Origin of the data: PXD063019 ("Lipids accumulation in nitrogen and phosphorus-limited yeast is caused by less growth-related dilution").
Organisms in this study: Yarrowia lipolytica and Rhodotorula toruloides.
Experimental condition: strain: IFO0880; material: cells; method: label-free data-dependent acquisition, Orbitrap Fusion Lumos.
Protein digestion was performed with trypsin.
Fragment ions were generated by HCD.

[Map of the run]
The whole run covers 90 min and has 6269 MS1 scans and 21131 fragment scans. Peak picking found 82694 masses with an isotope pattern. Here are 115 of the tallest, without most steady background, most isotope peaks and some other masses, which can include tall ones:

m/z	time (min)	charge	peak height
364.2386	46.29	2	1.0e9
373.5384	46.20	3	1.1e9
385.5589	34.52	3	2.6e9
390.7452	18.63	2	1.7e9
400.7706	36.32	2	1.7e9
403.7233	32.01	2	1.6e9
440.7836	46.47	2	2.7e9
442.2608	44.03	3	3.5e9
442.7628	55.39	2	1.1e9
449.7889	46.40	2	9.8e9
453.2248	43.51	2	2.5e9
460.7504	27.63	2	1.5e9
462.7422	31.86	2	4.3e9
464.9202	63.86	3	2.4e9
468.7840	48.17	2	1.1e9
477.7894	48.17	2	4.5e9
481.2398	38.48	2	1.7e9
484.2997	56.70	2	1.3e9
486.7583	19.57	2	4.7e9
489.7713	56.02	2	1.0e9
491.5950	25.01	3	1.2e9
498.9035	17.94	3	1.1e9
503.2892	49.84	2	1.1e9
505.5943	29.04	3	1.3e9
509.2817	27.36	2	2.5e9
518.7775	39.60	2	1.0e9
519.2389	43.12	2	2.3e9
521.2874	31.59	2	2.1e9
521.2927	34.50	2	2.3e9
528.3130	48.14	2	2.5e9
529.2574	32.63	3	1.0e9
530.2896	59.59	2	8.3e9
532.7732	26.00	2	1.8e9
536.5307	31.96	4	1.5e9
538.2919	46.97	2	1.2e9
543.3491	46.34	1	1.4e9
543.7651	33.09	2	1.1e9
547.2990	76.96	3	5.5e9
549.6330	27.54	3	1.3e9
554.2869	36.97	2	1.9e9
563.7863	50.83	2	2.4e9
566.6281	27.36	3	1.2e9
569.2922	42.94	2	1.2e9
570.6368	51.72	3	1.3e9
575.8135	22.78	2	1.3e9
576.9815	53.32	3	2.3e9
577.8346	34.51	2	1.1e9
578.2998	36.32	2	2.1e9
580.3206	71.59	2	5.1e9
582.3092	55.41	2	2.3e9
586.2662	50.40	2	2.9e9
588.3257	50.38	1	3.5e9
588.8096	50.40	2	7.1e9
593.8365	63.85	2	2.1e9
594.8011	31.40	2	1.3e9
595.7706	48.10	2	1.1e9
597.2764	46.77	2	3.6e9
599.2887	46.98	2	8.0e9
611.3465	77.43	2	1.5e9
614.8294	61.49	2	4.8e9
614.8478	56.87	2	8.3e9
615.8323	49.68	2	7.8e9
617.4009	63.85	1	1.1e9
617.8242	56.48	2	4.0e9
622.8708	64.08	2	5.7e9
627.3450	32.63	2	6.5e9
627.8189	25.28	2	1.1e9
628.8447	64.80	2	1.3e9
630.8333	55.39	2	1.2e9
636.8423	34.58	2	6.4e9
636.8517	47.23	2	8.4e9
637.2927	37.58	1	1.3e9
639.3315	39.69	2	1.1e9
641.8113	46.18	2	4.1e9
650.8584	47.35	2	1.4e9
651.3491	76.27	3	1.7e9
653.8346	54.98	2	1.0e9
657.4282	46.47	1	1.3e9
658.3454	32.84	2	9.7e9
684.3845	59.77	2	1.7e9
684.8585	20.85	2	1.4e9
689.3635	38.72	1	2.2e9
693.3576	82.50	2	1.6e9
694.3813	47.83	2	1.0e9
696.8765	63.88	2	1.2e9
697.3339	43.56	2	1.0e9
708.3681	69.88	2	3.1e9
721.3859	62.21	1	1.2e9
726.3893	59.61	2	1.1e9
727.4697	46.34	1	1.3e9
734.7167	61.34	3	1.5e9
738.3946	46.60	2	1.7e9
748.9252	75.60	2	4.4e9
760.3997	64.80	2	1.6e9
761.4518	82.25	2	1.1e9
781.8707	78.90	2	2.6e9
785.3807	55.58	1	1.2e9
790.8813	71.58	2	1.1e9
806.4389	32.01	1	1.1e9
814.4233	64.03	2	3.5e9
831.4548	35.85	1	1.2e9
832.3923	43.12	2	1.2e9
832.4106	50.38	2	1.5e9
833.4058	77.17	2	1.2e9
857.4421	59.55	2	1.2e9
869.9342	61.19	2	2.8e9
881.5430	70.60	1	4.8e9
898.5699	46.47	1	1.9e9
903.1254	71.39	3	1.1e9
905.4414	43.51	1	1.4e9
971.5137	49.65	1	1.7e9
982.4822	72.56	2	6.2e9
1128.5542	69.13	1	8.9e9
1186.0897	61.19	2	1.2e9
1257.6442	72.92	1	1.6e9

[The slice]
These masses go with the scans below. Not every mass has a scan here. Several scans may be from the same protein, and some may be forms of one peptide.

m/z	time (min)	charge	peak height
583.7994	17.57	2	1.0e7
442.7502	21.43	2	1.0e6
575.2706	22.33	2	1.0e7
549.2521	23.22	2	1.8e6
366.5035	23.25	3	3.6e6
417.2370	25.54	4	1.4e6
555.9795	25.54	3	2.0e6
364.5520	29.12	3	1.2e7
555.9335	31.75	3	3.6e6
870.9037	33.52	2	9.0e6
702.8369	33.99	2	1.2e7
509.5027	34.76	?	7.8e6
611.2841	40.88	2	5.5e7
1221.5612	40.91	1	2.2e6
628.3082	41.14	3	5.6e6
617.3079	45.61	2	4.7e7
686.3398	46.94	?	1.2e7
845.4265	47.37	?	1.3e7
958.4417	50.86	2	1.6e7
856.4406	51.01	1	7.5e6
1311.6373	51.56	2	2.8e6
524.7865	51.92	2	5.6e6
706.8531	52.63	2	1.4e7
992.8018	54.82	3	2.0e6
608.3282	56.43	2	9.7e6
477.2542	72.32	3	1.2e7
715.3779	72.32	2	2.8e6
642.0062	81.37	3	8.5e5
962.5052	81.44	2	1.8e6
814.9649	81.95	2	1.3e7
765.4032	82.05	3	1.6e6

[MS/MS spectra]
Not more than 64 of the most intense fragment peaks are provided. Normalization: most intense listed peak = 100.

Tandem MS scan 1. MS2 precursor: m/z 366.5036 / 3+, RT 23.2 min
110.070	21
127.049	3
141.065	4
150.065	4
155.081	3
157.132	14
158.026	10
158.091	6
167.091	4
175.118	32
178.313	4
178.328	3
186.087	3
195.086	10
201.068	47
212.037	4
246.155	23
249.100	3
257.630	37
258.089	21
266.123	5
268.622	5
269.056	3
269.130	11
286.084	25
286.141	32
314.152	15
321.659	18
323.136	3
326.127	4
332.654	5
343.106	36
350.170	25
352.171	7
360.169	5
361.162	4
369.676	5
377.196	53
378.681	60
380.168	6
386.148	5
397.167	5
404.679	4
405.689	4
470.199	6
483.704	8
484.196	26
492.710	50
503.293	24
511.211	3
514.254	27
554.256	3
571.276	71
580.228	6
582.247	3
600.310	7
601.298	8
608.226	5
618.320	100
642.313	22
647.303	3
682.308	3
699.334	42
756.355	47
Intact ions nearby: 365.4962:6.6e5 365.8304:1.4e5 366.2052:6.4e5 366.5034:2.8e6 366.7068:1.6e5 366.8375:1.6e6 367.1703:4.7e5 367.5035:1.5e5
Matches:
  IC[Nethylmaleimide]GGAGHMAR (firm)
From: Branchpoint-bridging protein (FGENESH: predicted gene_3.493, A0A0K3CG57)
Peak annotations: 571.276 = y5, 378.681 = y8^2, 377.196 = y3, 492.710 = y9^2, 756.355 = y8, 699.334 = y7, 257.630 = y4^2, 343.106 = internal-C[Nethylmaleimide]GG, 175.118 = y1, 286.141 = y5^2, 514.254 = y4, 484.196 = y9-17^2, 350.170 = y7^2, 286.084 = internal-C[Nethylmaleimide]G, 246.155 = y2, 642.313 = y6, 258.089 = internal-C[Nethylmaleimide]G-28, 110.070 = immonium H, 321.659 = y6^2, 314.152 = a2, 195.086 = internal-GH, 158.091 = y1-17, 360.169 = y3-17, 397.167 = internal-AGHM, 266.123 = internal-AGH, 167.091 = internal-GH-28, 326.127 = internal-GHM, 682.308 = y7-17, 186.087 = internal-GGA

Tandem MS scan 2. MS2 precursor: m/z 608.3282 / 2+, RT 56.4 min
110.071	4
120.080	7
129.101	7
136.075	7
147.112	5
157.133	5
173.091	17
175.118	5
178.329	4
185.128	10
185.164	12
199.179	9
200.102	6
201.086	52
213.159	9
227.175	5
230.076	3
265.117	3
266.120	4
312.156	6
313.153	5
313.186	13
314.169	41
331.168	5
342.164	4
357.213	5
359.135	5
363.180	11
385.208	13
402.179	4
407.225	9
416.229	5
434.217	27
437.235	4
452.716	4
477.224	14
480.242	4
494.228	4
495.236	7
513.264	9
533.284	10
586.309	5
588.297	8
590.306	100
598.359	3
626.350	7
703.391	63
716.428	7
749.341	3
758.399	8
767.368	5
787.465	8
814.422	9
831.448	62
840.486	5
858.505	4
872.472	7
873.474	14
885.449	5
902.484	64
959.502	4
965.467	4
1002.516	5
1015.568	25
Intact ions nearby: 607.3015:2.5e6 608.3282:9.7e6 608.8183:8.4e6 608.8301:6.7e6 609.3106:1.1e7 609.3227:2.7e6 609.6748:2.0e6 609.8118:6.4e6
Matches:
  AELAQLGVAGMR (firm)
From: Proteophosphoglycan ppg4 (FGENESH: predicted gene_6.270, A0A0K3CFY7)
Peak annotations: 590.306 = y6, 902.484 = y9, 703.391 = y7, 831.448 = y8, 201.086 = b2, 314.169 = b3, 434.217 = y4, 1015.568 = y10, 173.091 = a2, 385.208 = b4, 313.186 = internal-LAQ, 363.180 = y3, 533.284 = y5, 185.128 = internal-LA, 513.264 = b5, 814.422 = y8-17, 626.350 = b6, 200.102 = internal-AQ, 357.213 = a4, 175.118 = y1, 416.229 = y8^2, 157.133 = internal-LA-28

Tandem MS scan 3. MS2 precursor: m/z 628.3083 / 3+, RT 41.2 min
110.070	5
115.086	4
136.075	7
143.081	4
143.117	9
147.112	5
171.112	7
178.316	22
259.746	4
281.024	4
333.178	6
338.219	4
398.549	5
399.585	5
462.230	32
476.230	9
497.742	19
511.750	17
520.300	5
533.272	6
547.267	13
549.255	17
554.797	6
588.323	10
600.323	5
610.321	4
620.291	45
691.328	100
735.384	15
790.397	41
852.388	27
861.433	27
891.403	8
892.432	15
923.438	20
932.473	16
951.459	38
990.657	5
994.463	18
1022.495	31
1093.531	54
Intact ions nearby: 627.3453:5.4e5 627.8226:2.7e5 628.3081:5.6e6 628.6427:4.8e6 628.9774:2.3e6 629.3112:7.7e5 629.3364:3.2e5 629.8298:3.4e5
Matches:
  VSEDHLGGGVAAVAASEGEK (firm)
From: BY PROTMAP: gi|647399248|emb|CDR43813.1| RHTO0S08e06194g1_1 [Rhodosporidium toruloides] (FGENESH: predicted gene_5.509, A0A0K3CDV5)
Peak annotations: 691.328 = y7, 1093.531 = b12, 620.291 = y6, 790.397 = y8, 951.459 = b10, 1022.495 = b11, 861.433 = y9, 852.388 = b9, 549.255 = y5, 511.750 = b11^2, 932.473 = y10, 892.432 = y19^2, 547.267 = b12^2, 476.230 = b10^2, 143.117 = internal-LG-28, 171.112 = internal-LG, 333.178 = y3, 110.070 = immonium H, 147.112 = y1, 115.086 = internal-AA-28, 143.081 = internal-AA

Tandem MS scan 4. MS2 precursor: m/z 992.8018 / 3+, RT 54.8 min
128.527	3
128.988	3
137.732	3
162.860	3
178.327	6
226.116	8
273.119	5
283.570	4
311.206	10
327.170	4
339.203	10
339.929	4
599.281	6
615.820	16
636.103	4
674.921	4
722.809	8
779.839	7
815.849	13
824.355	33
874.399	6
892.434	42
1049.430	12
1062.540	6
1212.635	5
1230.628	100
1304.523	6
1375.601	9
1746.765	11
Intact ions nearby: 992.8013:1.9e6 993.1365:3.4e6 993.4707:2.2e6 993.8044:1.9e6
Matches:
  NTSFDHPSYPSAASNAVPAGLPAASASSSSK (tentative)
From: Proteophosphoglycan ppg4 (AAT19DRAFT_12011, A0A2T0AF23), if the peptide is right
Peak annotations: 1230.628 = y14, 892.434 = y10, 824.355 = b16^2, 615.820 = y14^2, 815.849 = b16-17^2, 1049.430 = b9, 1746.765 = b17, 339.203 = internal-AVPA, 1375.601 = b13, 722.809 = b14-18^2, 226.116 = internal-PAG, 779.839 = b15-18^2, 1062.540 = y12, 273.119 = internal-ASN

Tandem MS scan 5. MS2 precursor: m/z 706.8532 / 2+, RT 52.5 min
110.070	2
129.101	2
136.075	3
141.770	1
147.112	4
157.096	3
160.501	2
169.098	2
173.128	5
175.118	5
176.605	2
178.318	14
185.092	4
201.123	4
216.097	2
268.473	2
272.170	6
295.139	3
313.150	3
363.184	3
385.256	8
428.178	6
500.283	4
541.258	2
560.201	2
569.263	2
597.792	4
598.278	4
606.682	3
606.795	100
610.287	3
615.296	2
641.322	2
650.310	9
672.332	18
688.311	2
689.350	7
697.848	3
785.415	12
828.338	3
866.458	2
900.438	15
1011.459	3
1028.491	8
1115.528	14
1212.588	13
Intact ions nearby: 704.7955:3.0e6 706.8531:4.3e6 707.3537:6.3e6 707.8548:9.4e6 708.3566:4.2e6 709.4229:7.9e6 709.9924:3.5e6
Matches:
  LSPSQDLGDDLPR (firm)
From: Proteophosphoglycan ppg4 (FGENESH: predicted gene_6.270, A0A0K3CFY7)
Peak annotations: 606.795 = y11^2, 672.332 = y6, 900.438 = y8, 1115.528 = y10, 1212.588 = y11, 785.415 = y7, 650.310 = y12^2, 385.256 = y3, 1028.491 = y9, 428.178 = internal-PSQD, 272.170 = y2, 173.128 = a2, 175.118 = y1, 598.278 = y5-17, 597.792 = y11-18^2, 185.092 = internal-SP, 500.283 = y4, 201.123 = b2, 313.150 = internal-PSQ, 295.139 = internal-PSQ-18, 697.848 = parent-18^2, 1011.459 = y9-17, 157.096 = internal-SP-28, 610.287 = b6-18, 541.258 = internal-PSQDL, 216.097 = internal-SQ

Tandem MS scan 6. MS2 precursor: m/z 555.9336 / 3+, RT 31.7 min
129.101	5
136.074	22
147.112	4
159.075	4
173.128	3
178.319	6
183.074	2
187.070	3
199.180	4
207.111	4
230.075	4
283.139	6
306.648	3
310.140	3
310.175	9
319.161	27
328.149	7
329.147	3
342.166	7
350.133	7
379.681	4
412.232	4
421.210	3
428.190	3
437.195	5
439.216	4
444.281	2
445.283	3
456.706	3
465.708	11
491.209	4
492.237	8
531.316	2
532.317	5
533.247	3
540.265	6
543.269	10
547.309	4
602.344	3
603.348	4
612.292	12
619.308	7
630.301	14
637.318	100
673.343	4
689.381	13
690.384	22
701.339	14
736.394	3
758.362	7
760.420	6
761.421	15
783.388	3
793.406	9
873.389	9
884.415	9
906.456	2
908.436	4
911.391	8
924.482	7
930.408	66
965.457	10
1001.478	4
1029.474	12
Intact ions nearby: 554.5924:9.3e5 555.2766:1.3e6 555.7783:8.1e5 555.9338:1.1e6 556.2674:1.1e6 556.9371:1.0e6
Matches:
  RPASMSAGDGVPTEYK (firm)
From: Transcription initiation factor IIF subunit beta (FGENESH: predicted gene_10.180, A0A0K3CLB1)
Peak annotations: 637.318 = y5, 930.408 = b10, 319.161 = y5^2, 136.074 = immonium Y, 701.339 = b7, 630.301 = b6, 1029.474 = b11, 612.292 = b6-18, 465.708 = b10^2, 965.457 = y9, 543.269 = b5, 310.175 = y2, 873.389 = b9, 793.406 = y7, 758.362 = b8, 619.308 = y5-18, 342.166 = b7-18^2, 328.149 = internal-PTE, 540.265 = y4, 437.195 = b9^2, 129.101 = y1-18, 908.436 = y8, 379.681 = b8^2, 1001.478 = a11, 230.075 = internal-GDG, 412.232 = b4, 491.209 = internal-PTEY, 439.216 = y3, 159.075 = internal-AS, 673.343 = a7, 147.112 = y1, 456.706 = b10-18^2, 428.190 = b9-18^2, 306.648 = b6-18^2, 736.394 = y6, 329.147 = internal-GDGV, 310.140 = internal-PTE-18, 421.210 = y3-18
Probably mixed in: ADYASASPSLK (2+, m/z 555.28): 187.070 = b2, 350.133 = b3, 444.281 = y4, 531.316 = y5, 689.381 = y7, 760.420 = y8

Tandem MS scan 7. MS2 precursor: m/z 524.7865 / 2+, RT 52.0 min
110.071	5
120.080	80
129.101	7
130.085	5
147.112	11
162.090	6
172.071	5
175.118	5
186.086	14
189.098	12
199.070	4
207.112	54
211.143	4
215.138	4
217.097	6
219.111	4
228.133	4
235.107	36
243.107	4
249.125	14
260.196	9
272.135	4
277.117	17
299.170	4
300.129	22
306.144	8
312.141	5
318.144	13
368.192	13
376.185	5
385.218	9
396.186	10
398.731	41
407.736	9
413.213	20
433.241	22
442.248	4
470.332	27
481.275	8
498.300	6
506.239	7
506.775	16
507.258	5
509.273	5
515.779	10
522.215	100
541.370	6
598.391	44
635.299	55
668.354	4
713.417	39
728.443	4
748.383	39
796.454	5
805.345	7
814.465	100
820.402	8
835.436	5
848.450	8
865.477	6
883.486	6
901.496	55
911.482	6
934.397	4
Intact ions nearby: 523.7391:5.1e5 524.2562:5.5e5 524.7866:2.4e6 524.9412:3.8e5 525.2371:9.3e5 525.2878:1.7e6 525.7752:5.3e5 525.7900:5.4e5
Matches:
  FSTDGAPLLK (firm)
From: Proteophosphoglycan ppg4 (AAT19DRAFT_12011, A0A2T0AF23)
Peak annotations: 814.465 = y8, 120.080 = immonium F, 901.496 = y9, 207.112 = a2, 598.391 = y6, 398.731 = y8-18^2, 713.417 = y7, 235.107 = b2, 470.332 = y4, 318.144 = b3-18, 147.112 = y1, 515.779 = parent-18^2, 407.736 = y8^2, 260.196 = y2, 129.101 = y1-18, 217.097 = b2-18, 541.370 = y5, 883.486 = y9-18, 796.454 = y8-18, 130.085 = y1-17, 211.143 = internal-PL, 442.248 = y9-18^2

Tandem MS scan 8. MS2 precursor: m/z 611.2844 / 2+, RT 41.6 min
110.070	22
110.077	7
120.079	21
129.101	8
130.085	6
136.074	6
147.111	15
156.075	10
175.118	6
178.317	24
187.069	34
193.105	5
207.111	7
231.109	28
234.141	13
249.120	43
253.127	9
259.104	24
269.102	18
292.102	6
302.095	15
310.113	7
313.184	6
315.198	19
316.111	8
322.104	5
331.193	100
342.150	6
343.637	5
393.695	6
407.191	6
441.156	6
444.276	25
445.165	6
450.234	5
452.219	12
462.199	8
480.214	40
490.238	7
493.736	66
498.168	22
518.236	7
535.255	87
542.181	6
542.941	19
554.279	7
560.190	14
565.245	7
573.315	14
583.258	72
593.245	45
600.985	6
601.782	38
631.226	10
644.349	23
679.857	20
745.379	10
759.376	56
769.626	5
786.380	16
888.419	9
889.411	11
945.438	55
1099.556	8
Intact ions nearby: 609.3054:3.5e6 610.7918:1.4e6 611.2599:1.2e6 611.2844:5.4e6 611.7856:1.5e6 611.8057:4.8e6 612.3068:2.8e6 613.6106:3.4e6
Matches:
  EFGEDAELPSK (firm)
From: BY PROTMAP: gi|472586035|gb|EMS23577.1| nuclear GTP-binding protein [Rhodosporidium toruloides NP11] gi|647395562|emb|CDR37075.1| RHTO0S02e10440g1_1 [Rhodosporidium toruloides] (FGENESH: predicted gene_1.121, A0A0K3C720)
Peak annotations: 331.193 = y3, 759.376 = y7, 945.438 = y9, 249.120 = a2, 444.276 = y4, 259.104 = b2-18, 644.349 = y6, 120.079 = immonium F, 147.111 = y1, 302.095 = internal-GED, 560.190 = b5-18, 573.315 = y5, 234.141 = y2, 631.226 = b6-18, 888.419 = y8, 129.101 = y1-18, 316.111 = internal-EDA, 313.184 = y3-18, 445.165 = b4-18, 130.085 = y1-17

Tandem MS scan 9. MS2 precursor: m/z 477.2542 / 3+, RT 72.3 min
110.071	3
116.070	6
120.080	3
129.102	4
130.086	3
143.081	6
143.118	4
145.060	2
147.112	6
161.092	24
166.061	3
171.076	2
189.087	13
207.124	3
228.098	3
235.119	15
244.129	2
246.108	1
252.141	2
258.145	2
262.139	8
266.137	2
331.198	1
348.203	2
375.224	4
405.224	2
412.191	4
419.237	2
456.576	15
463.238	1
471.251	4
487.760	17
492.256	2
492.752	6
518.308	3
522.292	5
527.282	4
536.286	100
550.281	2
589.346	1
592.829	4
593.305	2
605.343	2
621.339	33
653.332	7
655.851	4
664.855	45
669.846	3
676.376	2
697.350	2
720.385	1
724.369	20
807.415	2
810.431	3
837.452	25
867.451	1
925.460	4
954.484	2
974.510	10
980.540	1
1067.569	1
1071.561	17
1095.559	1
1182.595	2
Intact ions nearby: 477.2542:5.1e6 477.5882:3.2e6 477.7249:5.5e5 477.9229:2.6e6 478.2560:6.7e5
Matches:
  TSGLPHLAMFLDK (firm)
From: Uncharacterized protein (FGENESH: predicted gene_4.163, A0A0K3CH61)
Peak annotations: 536.286 = y9^2, 664.855 = y12^2, 621.339 = y11^2, 837.452 = y7, 161.092 = a2, 724.369 = y6, 487.760 = y8^2, 1071.561 = y9, 235.119 = internal-PH, 189.087 = b2, 974.510 = y8, 262.139 = y2, 653.332 = y5, 147.112 = y1, 522.292 = y4, 527.282 = y9-18^2, 592.829 = y10^2, 471.251 = parent-18^3, 129.102 = y1-18, 375.224 = y3, 655.851 = y12-18^2, 207.124 = internal-PH-28, 110.071 = immonium H, 120.080 = immonium F, 130.086 = y1-17, 228.098 = b3-18, 348.203 = internal-LPH, 171.076 = b2-18, 697.350 = internal-PHLAMF, 405.224 = internal-GLPH, 550.281 = internal-PHLAM, 145.060 = internal-SG, 244.129 = y2-18, 419.237 = internal-PHLA, 258.145 = internal-SGL, 593.305 = b6, 246.108 = b3, 463.238 = internal-LAMF

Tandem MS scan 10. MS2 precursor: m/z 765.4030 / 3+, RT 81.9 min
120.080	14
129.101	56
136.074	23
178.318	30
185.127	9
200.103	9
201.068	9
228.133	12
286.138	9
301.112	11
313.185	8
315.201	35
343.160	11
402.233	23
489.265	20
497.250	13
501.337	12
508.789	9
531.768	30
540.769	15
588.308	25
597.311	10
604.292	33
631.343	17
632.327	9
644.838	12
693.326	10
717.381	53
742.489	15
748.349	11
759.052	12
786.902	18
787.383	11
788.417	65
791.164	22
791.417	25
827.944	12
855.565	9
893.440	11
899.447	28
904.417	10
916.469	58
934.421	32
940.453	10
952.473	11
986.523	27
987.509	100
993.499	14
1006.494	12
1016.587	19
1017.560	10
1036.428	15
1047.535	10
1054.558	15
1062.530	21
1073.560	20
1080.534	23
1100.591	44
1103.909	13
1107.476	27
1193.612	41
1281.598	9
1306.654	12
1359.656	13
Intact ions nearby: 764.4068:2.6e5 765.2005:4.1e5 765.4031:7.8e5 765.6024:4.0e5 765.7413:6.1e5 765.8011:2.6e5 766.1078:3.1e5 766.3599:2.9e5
Matches:
  TAKPPYTYASLIAQAIDSSPAK selected as M+1 (good)
From: BY PROTMAP: gi|342321213|gb|EGU13148.1| Proteophosphoglycan ppg4 [Rhodotorula glutinis ATCC 204091] (FGENESH: predicted gene_12.97, A0A0K3CSB3)
Peak annotations: 987.509 = y10, 788.417 = y8, 916.469 = y9, 129.101 = y1-18, 717.381 = y7, 1100.591 = y11, 1193.612 = b11, 315.201 = y3, 604.292 = y6, 531.768 = b10-18^2, 899.447 = y9-17, 588.308 = b11-18^2, 1080.534 = b10, 402.233 = y4, 136.074 = immonium Y, 1062.530 = b10-18, 489.265 = y5, 540.769 = b10^2, 993.499 = b9, 497.250 = b9^2, 343.160 = internal-SSPA, 597.311 = b11^2, 693.326 = internal-PPYTYA, 185.127 = internal-IA, 200.103 = internal-AQ, 313.185 = internal-IAQ

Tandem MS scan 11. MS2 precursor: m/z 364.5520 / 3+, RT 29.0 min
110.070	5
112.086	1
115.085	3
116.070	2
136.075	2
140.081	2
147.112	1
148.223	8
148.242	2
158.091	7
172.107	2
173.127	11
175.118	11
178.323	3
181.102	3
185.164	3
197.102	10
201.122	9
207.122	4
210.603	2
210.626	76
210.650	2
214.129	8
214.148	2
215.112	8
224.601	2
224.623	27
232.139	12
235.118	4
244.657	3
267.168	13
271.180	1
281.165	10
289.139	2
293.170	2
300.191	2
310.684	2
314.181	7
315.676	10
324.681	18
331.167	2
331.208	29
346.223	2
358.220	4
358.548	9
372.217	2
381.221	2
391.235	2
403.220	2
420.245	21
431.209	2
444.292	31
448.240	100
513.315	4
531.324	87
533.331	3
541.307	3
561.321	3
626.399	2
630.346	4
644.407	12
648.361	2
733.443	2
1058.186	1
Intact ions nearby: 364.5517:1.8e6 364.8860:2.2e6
Matches:
  GRPHLSLVGR (firm)
From: Transmembrane adaptor Erv26-domain containing protein (AAT19DRAFT_8511, A0A2T0AHF7)
Peak annotations: 448.240 = b4, 531.324 = y5, 444.292 = y4, 331.208 = y3, 224.623 = b4^2, 420.245 = a4, 324.681 = b6^2, 232.139 = y2, 644.407 = y6, 173.127 = internal-LS-28, 175.118 = y1, 315.676 = b6-18^2, 281.165 = b5^2, 197.102 = b2-17, 201.122 = internal-LS, 358.548 = parent-18^3, 215.112 = y2-17, 214.129 = b2, 314.181 = y3-17, 158.091 = y1-17, 110.070 = immonium H, 513.315 = y5-18, 630.346 = b6-18, 207.122 = internal-PH-28, 235.118 = internal-PH, 533.331 = a5, 561.321 = b5, 293.170 = b3-18, 648.361 = b6, 300.191 = internal-SLV, 626.399 = y6-18, 391.235 = y7^2, 431.209 = b4-17, 372.217 = b7-18^2, 381.221 = b7^2, 112.086 = immonium R-17

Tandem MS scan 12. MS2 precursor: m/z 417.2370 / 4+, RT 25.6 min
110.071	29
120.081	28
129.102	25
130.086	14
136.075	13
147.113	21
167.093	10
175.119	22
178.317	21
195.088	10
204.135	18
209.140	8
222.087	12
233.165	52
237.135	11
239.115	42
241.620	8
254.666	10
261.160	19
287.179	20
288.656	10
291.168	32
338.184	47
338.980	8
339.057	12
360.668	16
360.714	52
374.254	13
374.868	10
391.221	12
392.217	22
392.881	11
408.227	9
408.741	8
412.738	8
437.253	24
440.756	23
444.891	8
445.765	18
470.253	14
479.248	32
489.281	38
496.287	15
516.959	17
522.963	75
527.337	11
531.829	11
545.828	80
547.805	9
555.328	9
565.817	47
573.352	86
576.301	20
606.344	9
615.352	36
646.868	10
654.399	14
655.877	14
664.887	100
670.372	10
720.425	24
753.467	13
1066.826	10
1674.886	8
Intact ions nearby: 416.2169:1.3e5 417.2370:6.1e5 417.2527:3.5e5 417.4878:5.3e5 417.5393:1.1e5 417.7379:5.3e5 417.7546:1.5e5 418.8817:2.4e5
Matches:
  VTHVVTSRPLPSTSGK (firm)
From: BY PROTMAP: gi|472586719|gb|EMS24238.1| regulatory subunit for Cdc7p protein kinase [Rhodosporidium toruloides NP11] gi|647398132|emb|CDR41759.1| RHTO0S06e05710g1_1 [Rhodosporidium toruloides] (FGENESH: predicted gene_3.411, A0A0K3C8N5)
Peak annotations: 664.887 = y13^2, 545.828 = b10^2, 522.963 = y15^3, 338.184 = b3, 565.817 = y11^2, 239.115 = internal-TH, 489.281 = b9^2, 615.352 = y12^2, 479.248 = y5, 291.168 = y3, 110.071 = immonium H, 129.102 = y1-18, 437.253 = b4, 440.756 = b8^2, 392.217 = y4, 147.113 = y1, 576.301 = y6, 204.135 = y2, 655.877 = y13-18^2, 130.086 = y1-17, 237.135 = internal-HV, 288.656 = y6^2, 606.344 = y12-18^2, 209.140 = internal-HV-28, 412.738 = parent-18^4

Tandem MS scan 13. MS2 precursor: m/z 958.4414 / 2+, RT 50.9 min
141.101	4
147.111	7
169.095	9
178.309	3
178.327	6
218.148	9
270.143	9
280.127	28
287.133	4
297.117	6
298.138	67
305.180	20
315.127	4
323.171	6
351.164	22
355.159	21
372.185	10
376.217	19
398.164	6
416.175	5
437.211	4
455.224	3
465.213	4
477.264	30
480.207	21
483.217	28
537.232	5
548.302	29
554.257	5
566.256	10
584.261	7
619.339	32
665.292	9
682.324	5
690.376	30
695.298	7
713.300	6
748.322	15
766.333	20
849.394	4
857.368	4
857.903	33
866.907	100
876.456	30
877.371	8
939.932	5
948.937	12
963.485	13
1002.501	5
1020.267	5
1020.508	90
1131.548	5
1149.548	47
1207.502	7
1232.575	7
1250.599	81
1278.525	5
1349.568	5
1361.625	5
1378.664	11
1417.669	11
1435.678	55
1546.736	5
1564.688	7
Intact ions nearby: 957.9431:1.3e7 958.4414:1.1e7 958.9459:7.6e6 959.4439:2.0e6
Matches: not identified

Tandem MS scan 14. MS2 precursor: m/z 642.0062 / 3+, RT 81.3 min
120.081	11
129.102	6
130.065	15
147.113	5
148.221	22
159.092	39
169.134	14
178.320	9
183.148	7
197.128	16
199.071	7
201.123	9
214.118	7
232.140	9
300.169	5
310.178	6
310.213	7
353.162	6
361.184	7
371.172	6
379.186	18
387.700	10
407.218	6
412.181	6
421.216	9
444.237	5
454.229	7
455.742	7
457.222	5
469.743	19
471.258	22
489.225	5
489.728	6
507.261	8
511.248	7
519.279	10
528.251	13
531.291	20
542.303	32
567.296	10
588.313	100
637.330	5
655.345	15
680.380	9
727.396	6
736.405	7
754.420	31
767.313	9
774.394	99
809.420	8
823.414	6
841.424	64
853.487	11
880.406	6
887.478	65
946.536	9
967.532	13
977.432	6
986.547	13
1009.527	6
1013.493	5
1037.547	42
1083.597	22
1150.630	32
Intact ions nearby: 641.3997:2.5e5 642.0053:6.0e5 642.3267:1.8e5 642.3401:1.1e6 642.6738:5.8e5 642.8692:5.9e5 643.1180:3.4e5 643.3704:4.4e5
Matches:
  KNEVPSWPVLWGGIEGR (firm)
From: BY PROTMAP: gi|472586719|gb|EMS24238.1| regulatory subunit for Cdc7p protein kinase [Rhodosporidium toruloides NP11] gi|647398132|emb|CDR41759.1| RHTO0S06e05710g1_1 [Rhodosporidium toruloides] (FGENESH: predicted gene_3.411, A0A0K3C8N5)
Peak annotations: 588.313 = y6, 774.394 = y7, 887.478 = y8, 841.424 = b7, 1037.547 = b9, 159.092 = immonium W, 542.303 = y10^2, 1150.630 = b10, 471.258 = b4, 1083.597 = y10, 531.291 = y5, 469.743 = b8^2, 379.186 = y7-17^2, 197.128 = internal-VP, 655.345 = b6, 169.134 = internal-VP-28, 986.547 = y9, 519.279 = b9^2, 567.296 = internal-PSWPV, 387.700 = y7^2, 680.380 = internal-PSWPVL, 232.140 = y2, 421.216 = b7^2, 361.184 = y3, 454.229 = b4-17, 310.213 = internal-PVL, 823.414 = b7-18, 353.162 = internal-PSW-18, 371.172 = internal-PSW, 637.330 = b6-18

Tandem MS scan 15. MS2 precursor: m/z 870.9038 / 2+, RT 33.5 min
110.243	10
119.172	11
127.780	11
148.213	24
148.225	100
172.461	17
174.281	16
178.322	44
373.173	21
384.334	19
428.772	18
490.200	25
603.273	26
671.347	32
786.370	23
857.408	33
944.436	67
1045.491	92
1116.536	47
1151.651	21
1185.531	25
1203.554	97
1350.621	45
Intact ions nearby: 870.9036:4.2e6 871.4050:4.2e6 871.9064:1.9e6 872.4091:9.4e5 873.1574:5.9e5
Matches:
  TSTTFSATSADGSSPAPR (good)
From: Proteophosphoglycan ppg4 (AAT19DRAFT_12011, A0A2T0AF23)
Peak annotations: 1203.554 = y13, 1045.491 = y11, 944.436 = y10, 1116.536 = y12, 1350.621 = y14, 857.408 = y9, 671.347 = y7, 1185.531 = y13-18, 786.370 = y8, 373.173 = b4-18

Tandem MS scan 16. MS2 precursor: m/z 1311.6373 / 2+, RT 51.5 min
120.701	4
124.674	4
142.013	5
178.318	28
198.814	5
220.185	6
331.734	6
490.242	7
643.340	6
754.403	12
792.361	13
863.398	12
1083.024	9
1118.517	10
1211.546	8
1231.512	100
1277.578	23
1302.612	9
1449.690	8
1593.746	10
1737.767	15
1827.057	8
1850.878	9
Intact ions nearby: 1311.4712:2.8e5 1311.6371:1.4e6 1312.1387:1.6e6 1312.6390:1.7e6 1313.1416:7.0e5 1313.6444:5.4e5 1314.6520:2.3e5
Matches:
  TVSVAGGSILGSGSTAGGSGGVASGSAGGSGGR (good)
From: BY PROTMAP: gi|472586719|gb|EMS24238.1| regulatory subunit for Cdc7p protein kinase [Rhodosporidium toruloides NP11] gi|647398132|emb|CDR41759.1| RHTO0S06e05710g1_1 [Rhodosporidium toruloides] (FGENESH: predicted gene_3.411, A0A0K3C8N5)
Peak annotations: 1277.578 = y17, 1737.767 = y23, 792.361 = y10, 863.398 = y11, 754.403 = b9-18, 1593.746 = y21, 1118.517 = y29^2, 1850.878 = y24, 1302.612 = parent-18^2, 1083.024 = y28^2, 1449.690 = y19, 490.242 = y6

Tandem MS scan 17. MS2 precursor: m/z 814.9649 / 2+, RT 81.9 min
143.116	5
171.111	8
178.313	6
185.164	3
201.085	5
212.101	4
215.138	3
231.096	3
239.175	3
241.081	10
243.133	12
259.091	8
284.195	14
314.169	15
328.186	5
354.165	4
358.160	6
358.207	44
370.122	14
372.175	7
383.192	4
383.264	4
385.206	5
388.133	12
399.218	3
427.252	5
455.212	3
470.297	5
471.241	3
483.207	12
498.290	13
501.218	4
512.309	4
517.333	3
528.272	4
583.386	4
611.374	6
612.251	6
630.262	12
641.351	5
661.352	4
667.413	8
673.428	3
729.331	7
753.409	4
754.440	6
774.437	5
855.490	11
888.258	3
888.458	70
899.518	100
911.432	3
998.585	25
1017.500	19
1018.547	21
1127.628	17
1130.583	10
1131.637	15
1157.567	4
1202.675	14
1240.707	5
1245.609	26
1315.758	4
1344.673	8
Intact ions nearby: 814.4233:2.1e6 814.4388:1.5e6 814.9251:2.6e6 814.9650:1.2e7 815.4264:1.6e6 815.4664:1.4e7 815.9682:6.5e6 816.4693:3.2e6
Matches:
  AELLALYTSPLVPNK (firm)
From: Uncharacterized protein (FGENESH: predicted gene_3.182, A0A0K3CBF9)
Peak annotations: 358.207 = y3, 1018.547 = y9, 314.169 = b3, 1131.637 = y10, 1202.675 = y11, 498.290 = b5, 855.490 = y8, 667.413 = y6, 611.374 = b6, 754.440 = y7, 201.085 = b2, 774.437 = b7, 470.297 = a5, 427.252 = b4, 1315.758 = y12
Probably mixed in: AVLVDLEPGTMDVIR (2+, m/z 814.44): 171.111 = b2, 284.195 = b3, 383.264 = b4, 888.458 = y8, 1017.500 = y9, 1130.583 = y10, 1245.609 = y11, 1344.673 = y12

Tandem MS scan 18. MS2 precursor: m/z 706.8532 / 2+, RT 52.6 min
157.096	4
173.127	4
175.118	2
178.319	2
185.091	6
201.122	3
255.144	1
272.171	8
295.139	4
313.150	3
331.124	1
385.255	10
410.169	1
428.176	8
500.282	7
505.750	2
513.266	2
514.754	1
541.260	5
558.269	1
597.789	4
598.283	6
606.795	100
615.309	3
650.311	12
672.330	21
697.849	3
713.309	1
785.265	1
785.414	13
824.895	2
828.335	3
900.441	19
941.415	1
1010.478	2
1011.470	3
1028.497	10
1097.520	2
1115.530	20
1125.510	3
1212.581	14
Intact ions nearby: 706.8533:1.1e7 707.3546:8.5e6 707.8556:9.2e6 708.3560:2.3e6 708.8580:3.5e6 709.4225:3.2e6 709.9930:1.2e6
Same precursor as scan 5 and at about the same time. The peaks in common include scan 5's y6, y7, y8, y9, y10, y11, y11^2 and y12^2.
Matches:
  LSPSQDLGDDLPR (firm)
From: Proteophosphoglycan ppg4 (FGENESH: predicted gene_6.270, A0A0K3CFY7)
Peak annotations: 606.795 = y11^2, 672.330 = y6, 1115.530 = y10, 900.441 = y8, 1212.581 = y11, 785.414 = y7, 650.311 = y12^2, 385.255 = y3, 1028.497 = y9, 428.176 = internal-PSQD, 272.171 = y2, 500.282 = y4, 598.283 = y5-17, 185.091 = internal-SP, 541.260 = internal-PSQDL, 597.789 = y11-18^2, 295.139 = internal-PSQ-18, 157.096 = internal-SP-28, 173.127 = a2, 201.122 = b2, 615.309 = y5, 313.150 = internal-PSQ, 1011.470 = y9-17, 697.849 = parent-18^2, 1097.520 = y10-18, 513.266 = b5, 505.750 = y9-18^2, 175.118 = y1, 558.269 = y10^2, 514.754 = y9^2, 331.124 = internal-SQD, 255.144 = y2-17

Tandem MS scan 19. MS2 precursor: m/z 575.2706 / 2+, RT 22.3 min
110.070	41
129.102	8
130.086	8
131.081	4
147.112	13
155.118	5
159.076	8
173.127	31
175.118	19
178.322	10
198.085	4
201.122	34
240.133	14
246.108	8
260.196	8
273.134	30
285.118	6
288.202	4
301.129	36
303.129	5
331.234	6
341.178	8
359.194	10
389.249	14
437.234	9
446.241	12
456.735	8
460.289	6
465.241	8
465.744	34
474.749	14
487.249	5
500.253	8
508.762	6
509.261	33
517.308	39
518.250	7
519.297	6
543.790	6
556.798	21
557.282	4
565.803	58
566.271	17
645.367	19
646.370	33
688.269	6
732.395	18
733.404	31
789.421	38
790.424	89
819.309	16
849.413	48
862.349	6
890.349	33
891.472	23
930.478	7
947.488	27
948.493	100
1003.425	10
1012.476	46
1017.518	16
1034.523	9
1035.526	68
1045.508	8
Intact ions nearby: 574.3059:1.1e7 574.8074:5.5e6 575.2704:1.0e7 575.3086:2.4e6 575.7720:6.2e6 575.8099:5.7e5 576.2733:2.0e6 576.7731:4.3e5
Matches:
  HYSNEGMAIK (firm)
From: Proteophosphoglycan ppg4 (FGENESH: predicted gene_2.594, A0A0K3C786)
Peak annotations: 849.413 = y8, 1012.476 = y9, 110.070 = immonium H, 301.129 = b2, 890.349 = b8, 273.134 = a2, 566.271 = parent-18^2, 819.309 = b7, 147.112 = y1, 1003.425 = b9, 130.086 = y1-17, 260.196 = y2, 129.102 = y1-18, 331.234 = y3, 519.297 = y5, 688.269 = b6, 862.349 = a8
Probably mixed in: LSGTGSQGATIR (2+, m/z 574.31): 175.118 = y1, 201.122 = b2, 288.202 = y2, 359.194 = b4, 389.249 = y3, 460.289 = y4, 517.308 = y5, 645.367 = y6, 732.395 = y7, 789.421 = y8, 947.488 = y10, 1034.523 = y11

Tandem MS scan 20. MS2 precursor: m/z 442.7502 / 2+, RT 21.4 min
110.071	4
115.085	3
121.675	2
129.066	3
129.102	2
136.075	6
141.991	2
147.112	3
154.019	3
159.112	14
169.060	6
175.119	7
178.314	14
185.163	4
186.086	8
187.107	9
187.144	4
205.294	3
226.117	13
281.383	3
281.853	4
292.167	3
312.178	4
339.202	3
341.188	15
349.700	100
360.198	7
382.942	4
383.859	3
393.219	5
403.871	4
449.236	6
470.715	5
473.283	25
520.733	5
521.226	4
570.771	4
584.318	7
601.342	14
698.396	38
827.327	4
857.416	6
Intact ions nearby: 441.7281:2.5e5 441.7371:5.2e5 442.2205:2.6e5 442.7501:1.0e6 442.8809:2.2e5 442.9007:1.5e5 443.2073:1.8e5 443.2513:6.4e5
Matches:
  VSPQLANR (firm)
From: Uncharacterized protein (FGENESH: predicted gene_4.163, A0A0K3CH61)
Peak annotations: 349.700 = y6^2, 698.396 = y6, 473.283 = y4, 341.188 = y6-17^2, 601.342 = y5, 159.112 = a2, 226.117 = internal-PQ, 187.107 = b2, 186.086 = internal-AN, 175.119 = y1, 360.198 = y3, 584.318 = y5-17, 393.219 = y7^2, 339.202 = internal-PQL

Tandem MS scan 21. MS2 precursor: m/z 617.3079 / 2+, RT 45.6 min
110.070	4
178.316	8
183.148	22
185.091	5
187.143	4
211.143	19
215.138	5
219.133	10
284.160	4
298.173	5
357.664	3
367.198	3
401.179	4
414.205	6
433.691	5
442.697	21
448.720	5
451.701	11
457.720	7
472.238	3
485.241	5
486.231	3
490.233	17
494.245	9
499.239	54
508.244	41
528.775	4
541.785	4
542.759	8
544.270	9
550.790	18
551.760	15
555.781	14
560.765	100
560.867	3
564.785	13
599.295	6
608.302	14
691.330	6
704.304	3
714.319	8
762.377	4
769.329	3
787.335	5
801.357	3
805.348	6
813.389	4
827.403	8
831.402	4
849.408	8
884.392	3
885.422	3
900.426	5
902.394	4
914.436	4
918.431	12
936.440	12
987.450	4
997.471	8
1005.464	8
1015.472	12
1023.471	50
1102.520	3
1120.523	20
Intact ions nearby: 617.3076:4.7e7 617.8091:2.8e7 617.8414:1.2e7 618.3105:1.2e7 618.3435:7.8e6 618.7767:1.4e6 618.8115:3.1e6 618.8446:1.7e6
Matches:
  IPSELDADAFR (tentative)
From: a variant or close relative of Proteophosphoglycan ppg4 (FGENESH: predicted gene_1.732, A0A0K3CCI4), if the peptide is right
Peak annotations: 560.765 = y10^2, 1023.471 = y9, 183.148 = a2, 1120.523 = y10, 211.143 = b2, 551.760 = y10-18^2, 608.302 = parent-18^2, 936.440 = y8, 918.431 = y8-18, 1005.464 = y9-18, 185.091 = internal-PS, 298.173 = b3, 1102.520 = y10-18

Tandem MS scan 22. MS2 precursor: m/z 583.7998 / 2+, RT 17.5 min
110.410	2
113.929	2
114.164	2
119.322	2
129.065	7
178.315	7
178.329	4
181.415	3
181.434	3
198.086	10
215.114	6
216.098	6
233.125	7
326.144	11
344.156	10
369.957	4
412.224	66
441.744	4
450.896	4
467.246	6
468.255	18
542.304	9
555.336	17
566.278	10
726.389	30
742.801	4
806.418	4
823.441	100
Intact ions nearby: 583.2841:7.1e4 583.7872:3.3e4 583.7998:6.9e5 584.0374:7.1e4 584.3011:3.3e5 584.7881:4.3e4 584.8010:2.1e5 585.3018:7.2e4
Matches:
  AGSQPPSPAQAR (good)
From: Transmembrane adaptor Erv26-domain containing protein (AAT19DRAFT_8511, A0A2T0AHF7)
Peak annotations: 823.441 = y8, 412.224 = y8^2, 726.389 = y7, 326.144 = b4-18, 344.156 = b4, 198.086 = b3-18, 542.304 = y5, 129.065 = b2, 216.098 = b3, 467.246 = y9-18^2, 806.418 = y8-17

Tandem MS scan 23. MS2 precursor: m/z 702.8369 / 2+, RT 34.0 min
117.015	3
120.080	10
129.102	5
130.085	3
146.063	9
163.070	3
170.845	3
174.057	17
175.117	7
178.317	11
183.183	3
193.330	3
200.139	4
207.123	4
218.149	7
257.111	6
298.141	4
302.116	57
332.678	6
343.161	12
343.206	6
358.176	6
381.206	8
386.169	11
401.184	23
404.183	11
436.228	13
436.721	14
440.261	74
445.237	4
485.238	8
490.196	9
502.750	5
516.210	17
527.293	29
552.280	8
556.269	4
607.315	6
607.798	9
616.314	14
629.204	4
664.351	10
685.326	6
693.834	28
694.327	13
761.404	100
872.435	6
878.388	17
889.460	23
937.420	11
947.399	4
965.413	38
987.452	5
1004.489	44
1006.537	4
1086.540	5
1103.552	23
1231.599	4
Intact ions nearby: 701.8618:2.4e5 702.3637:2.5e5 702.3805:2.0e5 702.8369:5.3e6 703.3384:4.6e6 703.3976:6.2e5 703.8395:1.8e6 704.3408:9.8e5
Matches:
  [Acetyl]-MQVDQPHSPPAR (firm)
From: Proteophosphoglycan ppg4 (FGENESH: predicted gene_2.594, A0A0K3C786)
Peak annotations: 761.404 = y7, 440.261 = y4, 302.116 = b2, 1004.489 = y9, 965.413 = b8, 527.293 = y5, 693.834 = parent-18^2, 1103.552 = y10, 889.460 = y8, 401.184 = b3, 174.057 = b1, 516.210 = b4, 878.388 = b7, 436.721 = y8-17^2, 616.314 = y11^2, 436.228 = y8-18^2, 694.327 = parent-17^2, 343.161 = internal-QVD, 937.420 = a8, 664.351 = y6, 607.798 = y11-17^2, 146.063 = a1, 552.280 = y10^2, 381.206 = y7^2, 175.117 = y1, 332.678 = y6^2, 872.435 = y8-17, 343.206 = y3, 607.315 = y11-18^2, 987.452 = y9-17, 502.750 = y9^2, 1086.540 = y10-17, 947.399 = b8-18, 1231.599 = y11, 445.237 = y8^2

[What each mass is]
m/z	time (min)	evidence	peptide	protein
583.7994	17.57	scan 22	AGSQPPSPAQAR	Transmembrane adaptor Erv26-domain containing protein (A0A2T0AHF7)
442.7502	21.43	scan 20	VSPQLANR	Uncharacterized protein (A0A0K3CH61)
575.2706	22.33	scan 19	HYSNEGMAIK	Proteophosphoglycan ppg4 (A0A0K3C786)
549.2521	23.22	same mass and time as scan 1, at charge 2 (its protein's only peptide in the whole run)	IC[Nethylmaleimide]GGAGHMAR	Branchpoint-bridging protein (A0A0K3CG57) (rests on one peptide)
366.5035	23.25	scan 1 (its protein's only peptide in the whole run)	IC[Nethylmaleimide]GGAGHMAR	Branchpoint-bridging protein (A0A0K3CG57) (rests on one peptide)
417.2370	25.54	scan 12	VTHVVTSRPLPSTSGK	BY PROTMAP: gi|472586719|gb|EMS24238.1| regulatory subunit for Cdc7p protein kinase [Rhodosporidium toruloides NP11] gi|647398132|emb|CDR41759.1| RHTO0S06e05710g1_1 [Rhodosporidium toruloides] (A0A0K3C8N5)
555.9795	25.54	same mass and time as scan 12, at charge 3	VTHVVTSRPLPSTSGK	BY PROTMAP: gi|472586719|gb|EMS24238.1| regulatory subunit for Cdc7p protein kinase [Rhodosporidium toruloides NP11] gi|647398132|emb|CDR41759.1| RHTO0S06e05710g1_1 [Rhodosporidium toruloides] (A0A0K3C8N5)
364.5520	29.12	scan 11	GRPHLSLVGR	Transmembrane adaptor Erv26-domain containing protein (A0A2T0AHF7)
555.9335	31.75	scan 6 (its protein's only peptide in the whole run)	RPASMSAGDGVPTEYK	Transcription initiation factor IIF subunit beta (A0A0K3CLB1) (rests on one peptide)
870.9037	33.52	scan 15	TSTTFSATSADGSSPAPR	Proteophosphoglycan ppg4 (A0A2T0AF23)
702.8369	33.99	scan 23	[Acetyl]-MQVDQPHSPPAR	Proteophosphoglycan ppg4 (A0A0K3C786)
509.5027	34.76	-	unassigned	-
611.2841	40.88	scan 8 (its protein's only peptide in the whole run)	EFGEDAELPSK	BY PROTMAP: gi|472586035|gb|EMS23577.1| nuclear GTP-binding protein [Rhodosporidium toruloides NP11] gi|647395562|emb|CDR37075.1| RHTO0S02e10440g1_1 [Rhodosporidium toruloides] (A0A0K3C720) (rests on one peptide)
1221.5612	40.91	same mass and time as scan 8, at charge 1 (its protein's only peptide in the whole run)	EFGEDAELPSK	BY PROTMAP: gi|472586035|gb|EMS23577.1| nuclear GTP-binding protein [Rhodosporidium toruloides NP11] gi|647395562|emb|CDR37075.1| RHTO0S02e10440g1_1 [Rhodosporidium toruloides] (A0A0K3C720) (rests on one peptide)
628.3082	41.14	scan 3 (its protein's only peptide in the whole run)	VSEDHLGGGVAAVAASEGEK	BY PROTMAP: gi|647399248|emb|CDR43813.1| RHTO0S08e06194g1_1 [Rhodosporidium toruloides] (A0A0K3CDV5) (rests on one peptide)
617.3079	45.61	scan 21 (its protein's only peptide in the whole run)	IPSELDADAFR (uncertain)	a variant or close relative of Proteophosphoglycan ppg4 (A0A0K3CCI4), if the peptide is right (rests on one peptide)
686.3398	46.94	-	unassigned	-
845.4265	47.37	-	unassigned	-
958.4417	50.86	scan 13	unassigned	-
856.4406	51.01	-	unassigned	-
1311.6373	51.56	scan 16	TVSVAGGSILGSGSTAGGSGGVASGSAGGSGGR	BY PROTMAP: gi|472586719|gb|EMS24238.1| regulatory subunit for Cdc7p protein kinase [Rhodosporidium toruloides NP11] gi|647398132|emb|CDR41759.1| RHTO0S06e05710g1_1 [Rhodosporidium toruloides] (A0A0K3C8N5)
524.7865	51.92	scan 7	FSTDGAPLLK	Proteophosphoglycan ppg4 (A0A2T0AF23)
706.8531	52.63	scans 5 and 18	LSPSQDLGDDLPR	Proteophosphoglycan ppg4 (A0A0K3CFY7)
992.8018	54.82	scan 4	NTSFDHPSYPSAASNAVPAGLPAASASSSSK (uncertain)	Proteophosphoglycan ppg4 (A0A2T0AF23), if the peptide is right
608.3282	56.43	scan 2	AELAQLGVAGMR	Proteophosphoglycan ppg4 (A0A0K3CFY7)
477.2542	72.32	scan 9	TSGLPHLAMFLDK	Uncharacterized protein (A0A0K3CH61)
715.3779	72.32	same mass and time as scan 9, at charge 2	TSGLPHLAMFLDK	Uncharacterized protein (A0A0K3CH61)
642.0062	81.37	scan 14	KNEVPSWPVLWGGIEGR	BY PROTMAP: gi|472586719|gb|EMS24238.1| regulatory subunit for Cdc7p protein kinase [Rhodosporidium toruloides NP11] gi|647398132|emb|CDR41759.1| RHTO0S06e05710g1_1 [Rhodosporidium toruloides] (A0A0K3C8N5)
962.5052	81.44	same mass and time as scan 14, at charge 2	KNEVPSWPVLWGGIEGR	BY PROTMAP: gi|472586719|gb|EMS24238.1| regulatory subunit for Cdc7p protein kinase [Rhodosporidium toruloides NP11] gi|647398132|emb|CDR41759.1| RHTO0S06e05710g1_1 [Rhodosporidium toruloides] (A0A0K3C8N5)
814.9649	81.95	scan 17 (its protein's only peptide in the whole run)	AELLALYTSPLVPNK	Uncharacterized protein (A0A0K3CBF9) (rests on one peptide)
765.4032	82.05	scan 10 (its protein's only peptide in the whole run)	TAKPPYTYASLIAQAIDSSPAK selected as M+1	BY PROTMAP: gi|342321213|gb|EGU13148.1| Proteophosphoglycan ppg4 [Rhodotorula glutinis ATCC 204091] (A0A0K3CSB3) (rests on one peptide)

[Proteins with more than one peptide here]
- Scans 2, 5 and 18: 2 peptides of Proteophosphoglycan ppg4 (FGENESH: predicted gene_6.270, A0A0K3CFY7). These scans cover residues 551-562 and 950-962 of its 1111 residues.
- Scans 7 and 15: 2 peptides of Proteophosphoglycan ppg4 (AAT19DRAFT_12011, A0A2T0AF23). These scans cover residues 146-163 and 507-516 of its 2069 residues. Scan 4 may belong here too.
- Scans 9 and 20: 2 peptides of Uncharacterized protein (FGENESH: predicted gene_4.163, A0A0K3CH61). These scans cover residues 169-181 and 235-242 of its 429 residues.
- Scans 11 and 22: 2 peptides of Transmembrane adaptor Erv26-domain containing protein (AAT19DRAFT_8511, A0A2T0AHF7). These scans cover residues 306-315 and 409-420 of its 494 residues.
- Scans 12, 14 and 16: 3 peptides of BY PROTMAP: gi|472586719|gb|EMS24238.1| regulatory subunit for Cdc7p protein kinase [Rhodosporidium toruloides NP11] gi|647398132|emb|CDR41759.1| RHTO0S06e05710g1_1 [Rhodosporidium toruloides] (FGENESH: predicted gene_3.411, A0A0K3C8N5). These scans cover residues 207-222, 380-396 and 522-554 of its 719 residues.
- Scans 19 and 23: 2 peptides of Proteophosphoglycan ppg4 (FGENESH: predicted gene_2.594, A0A0K3C786). These scans cover residues 1-12 and 198-207 of its 279 residues.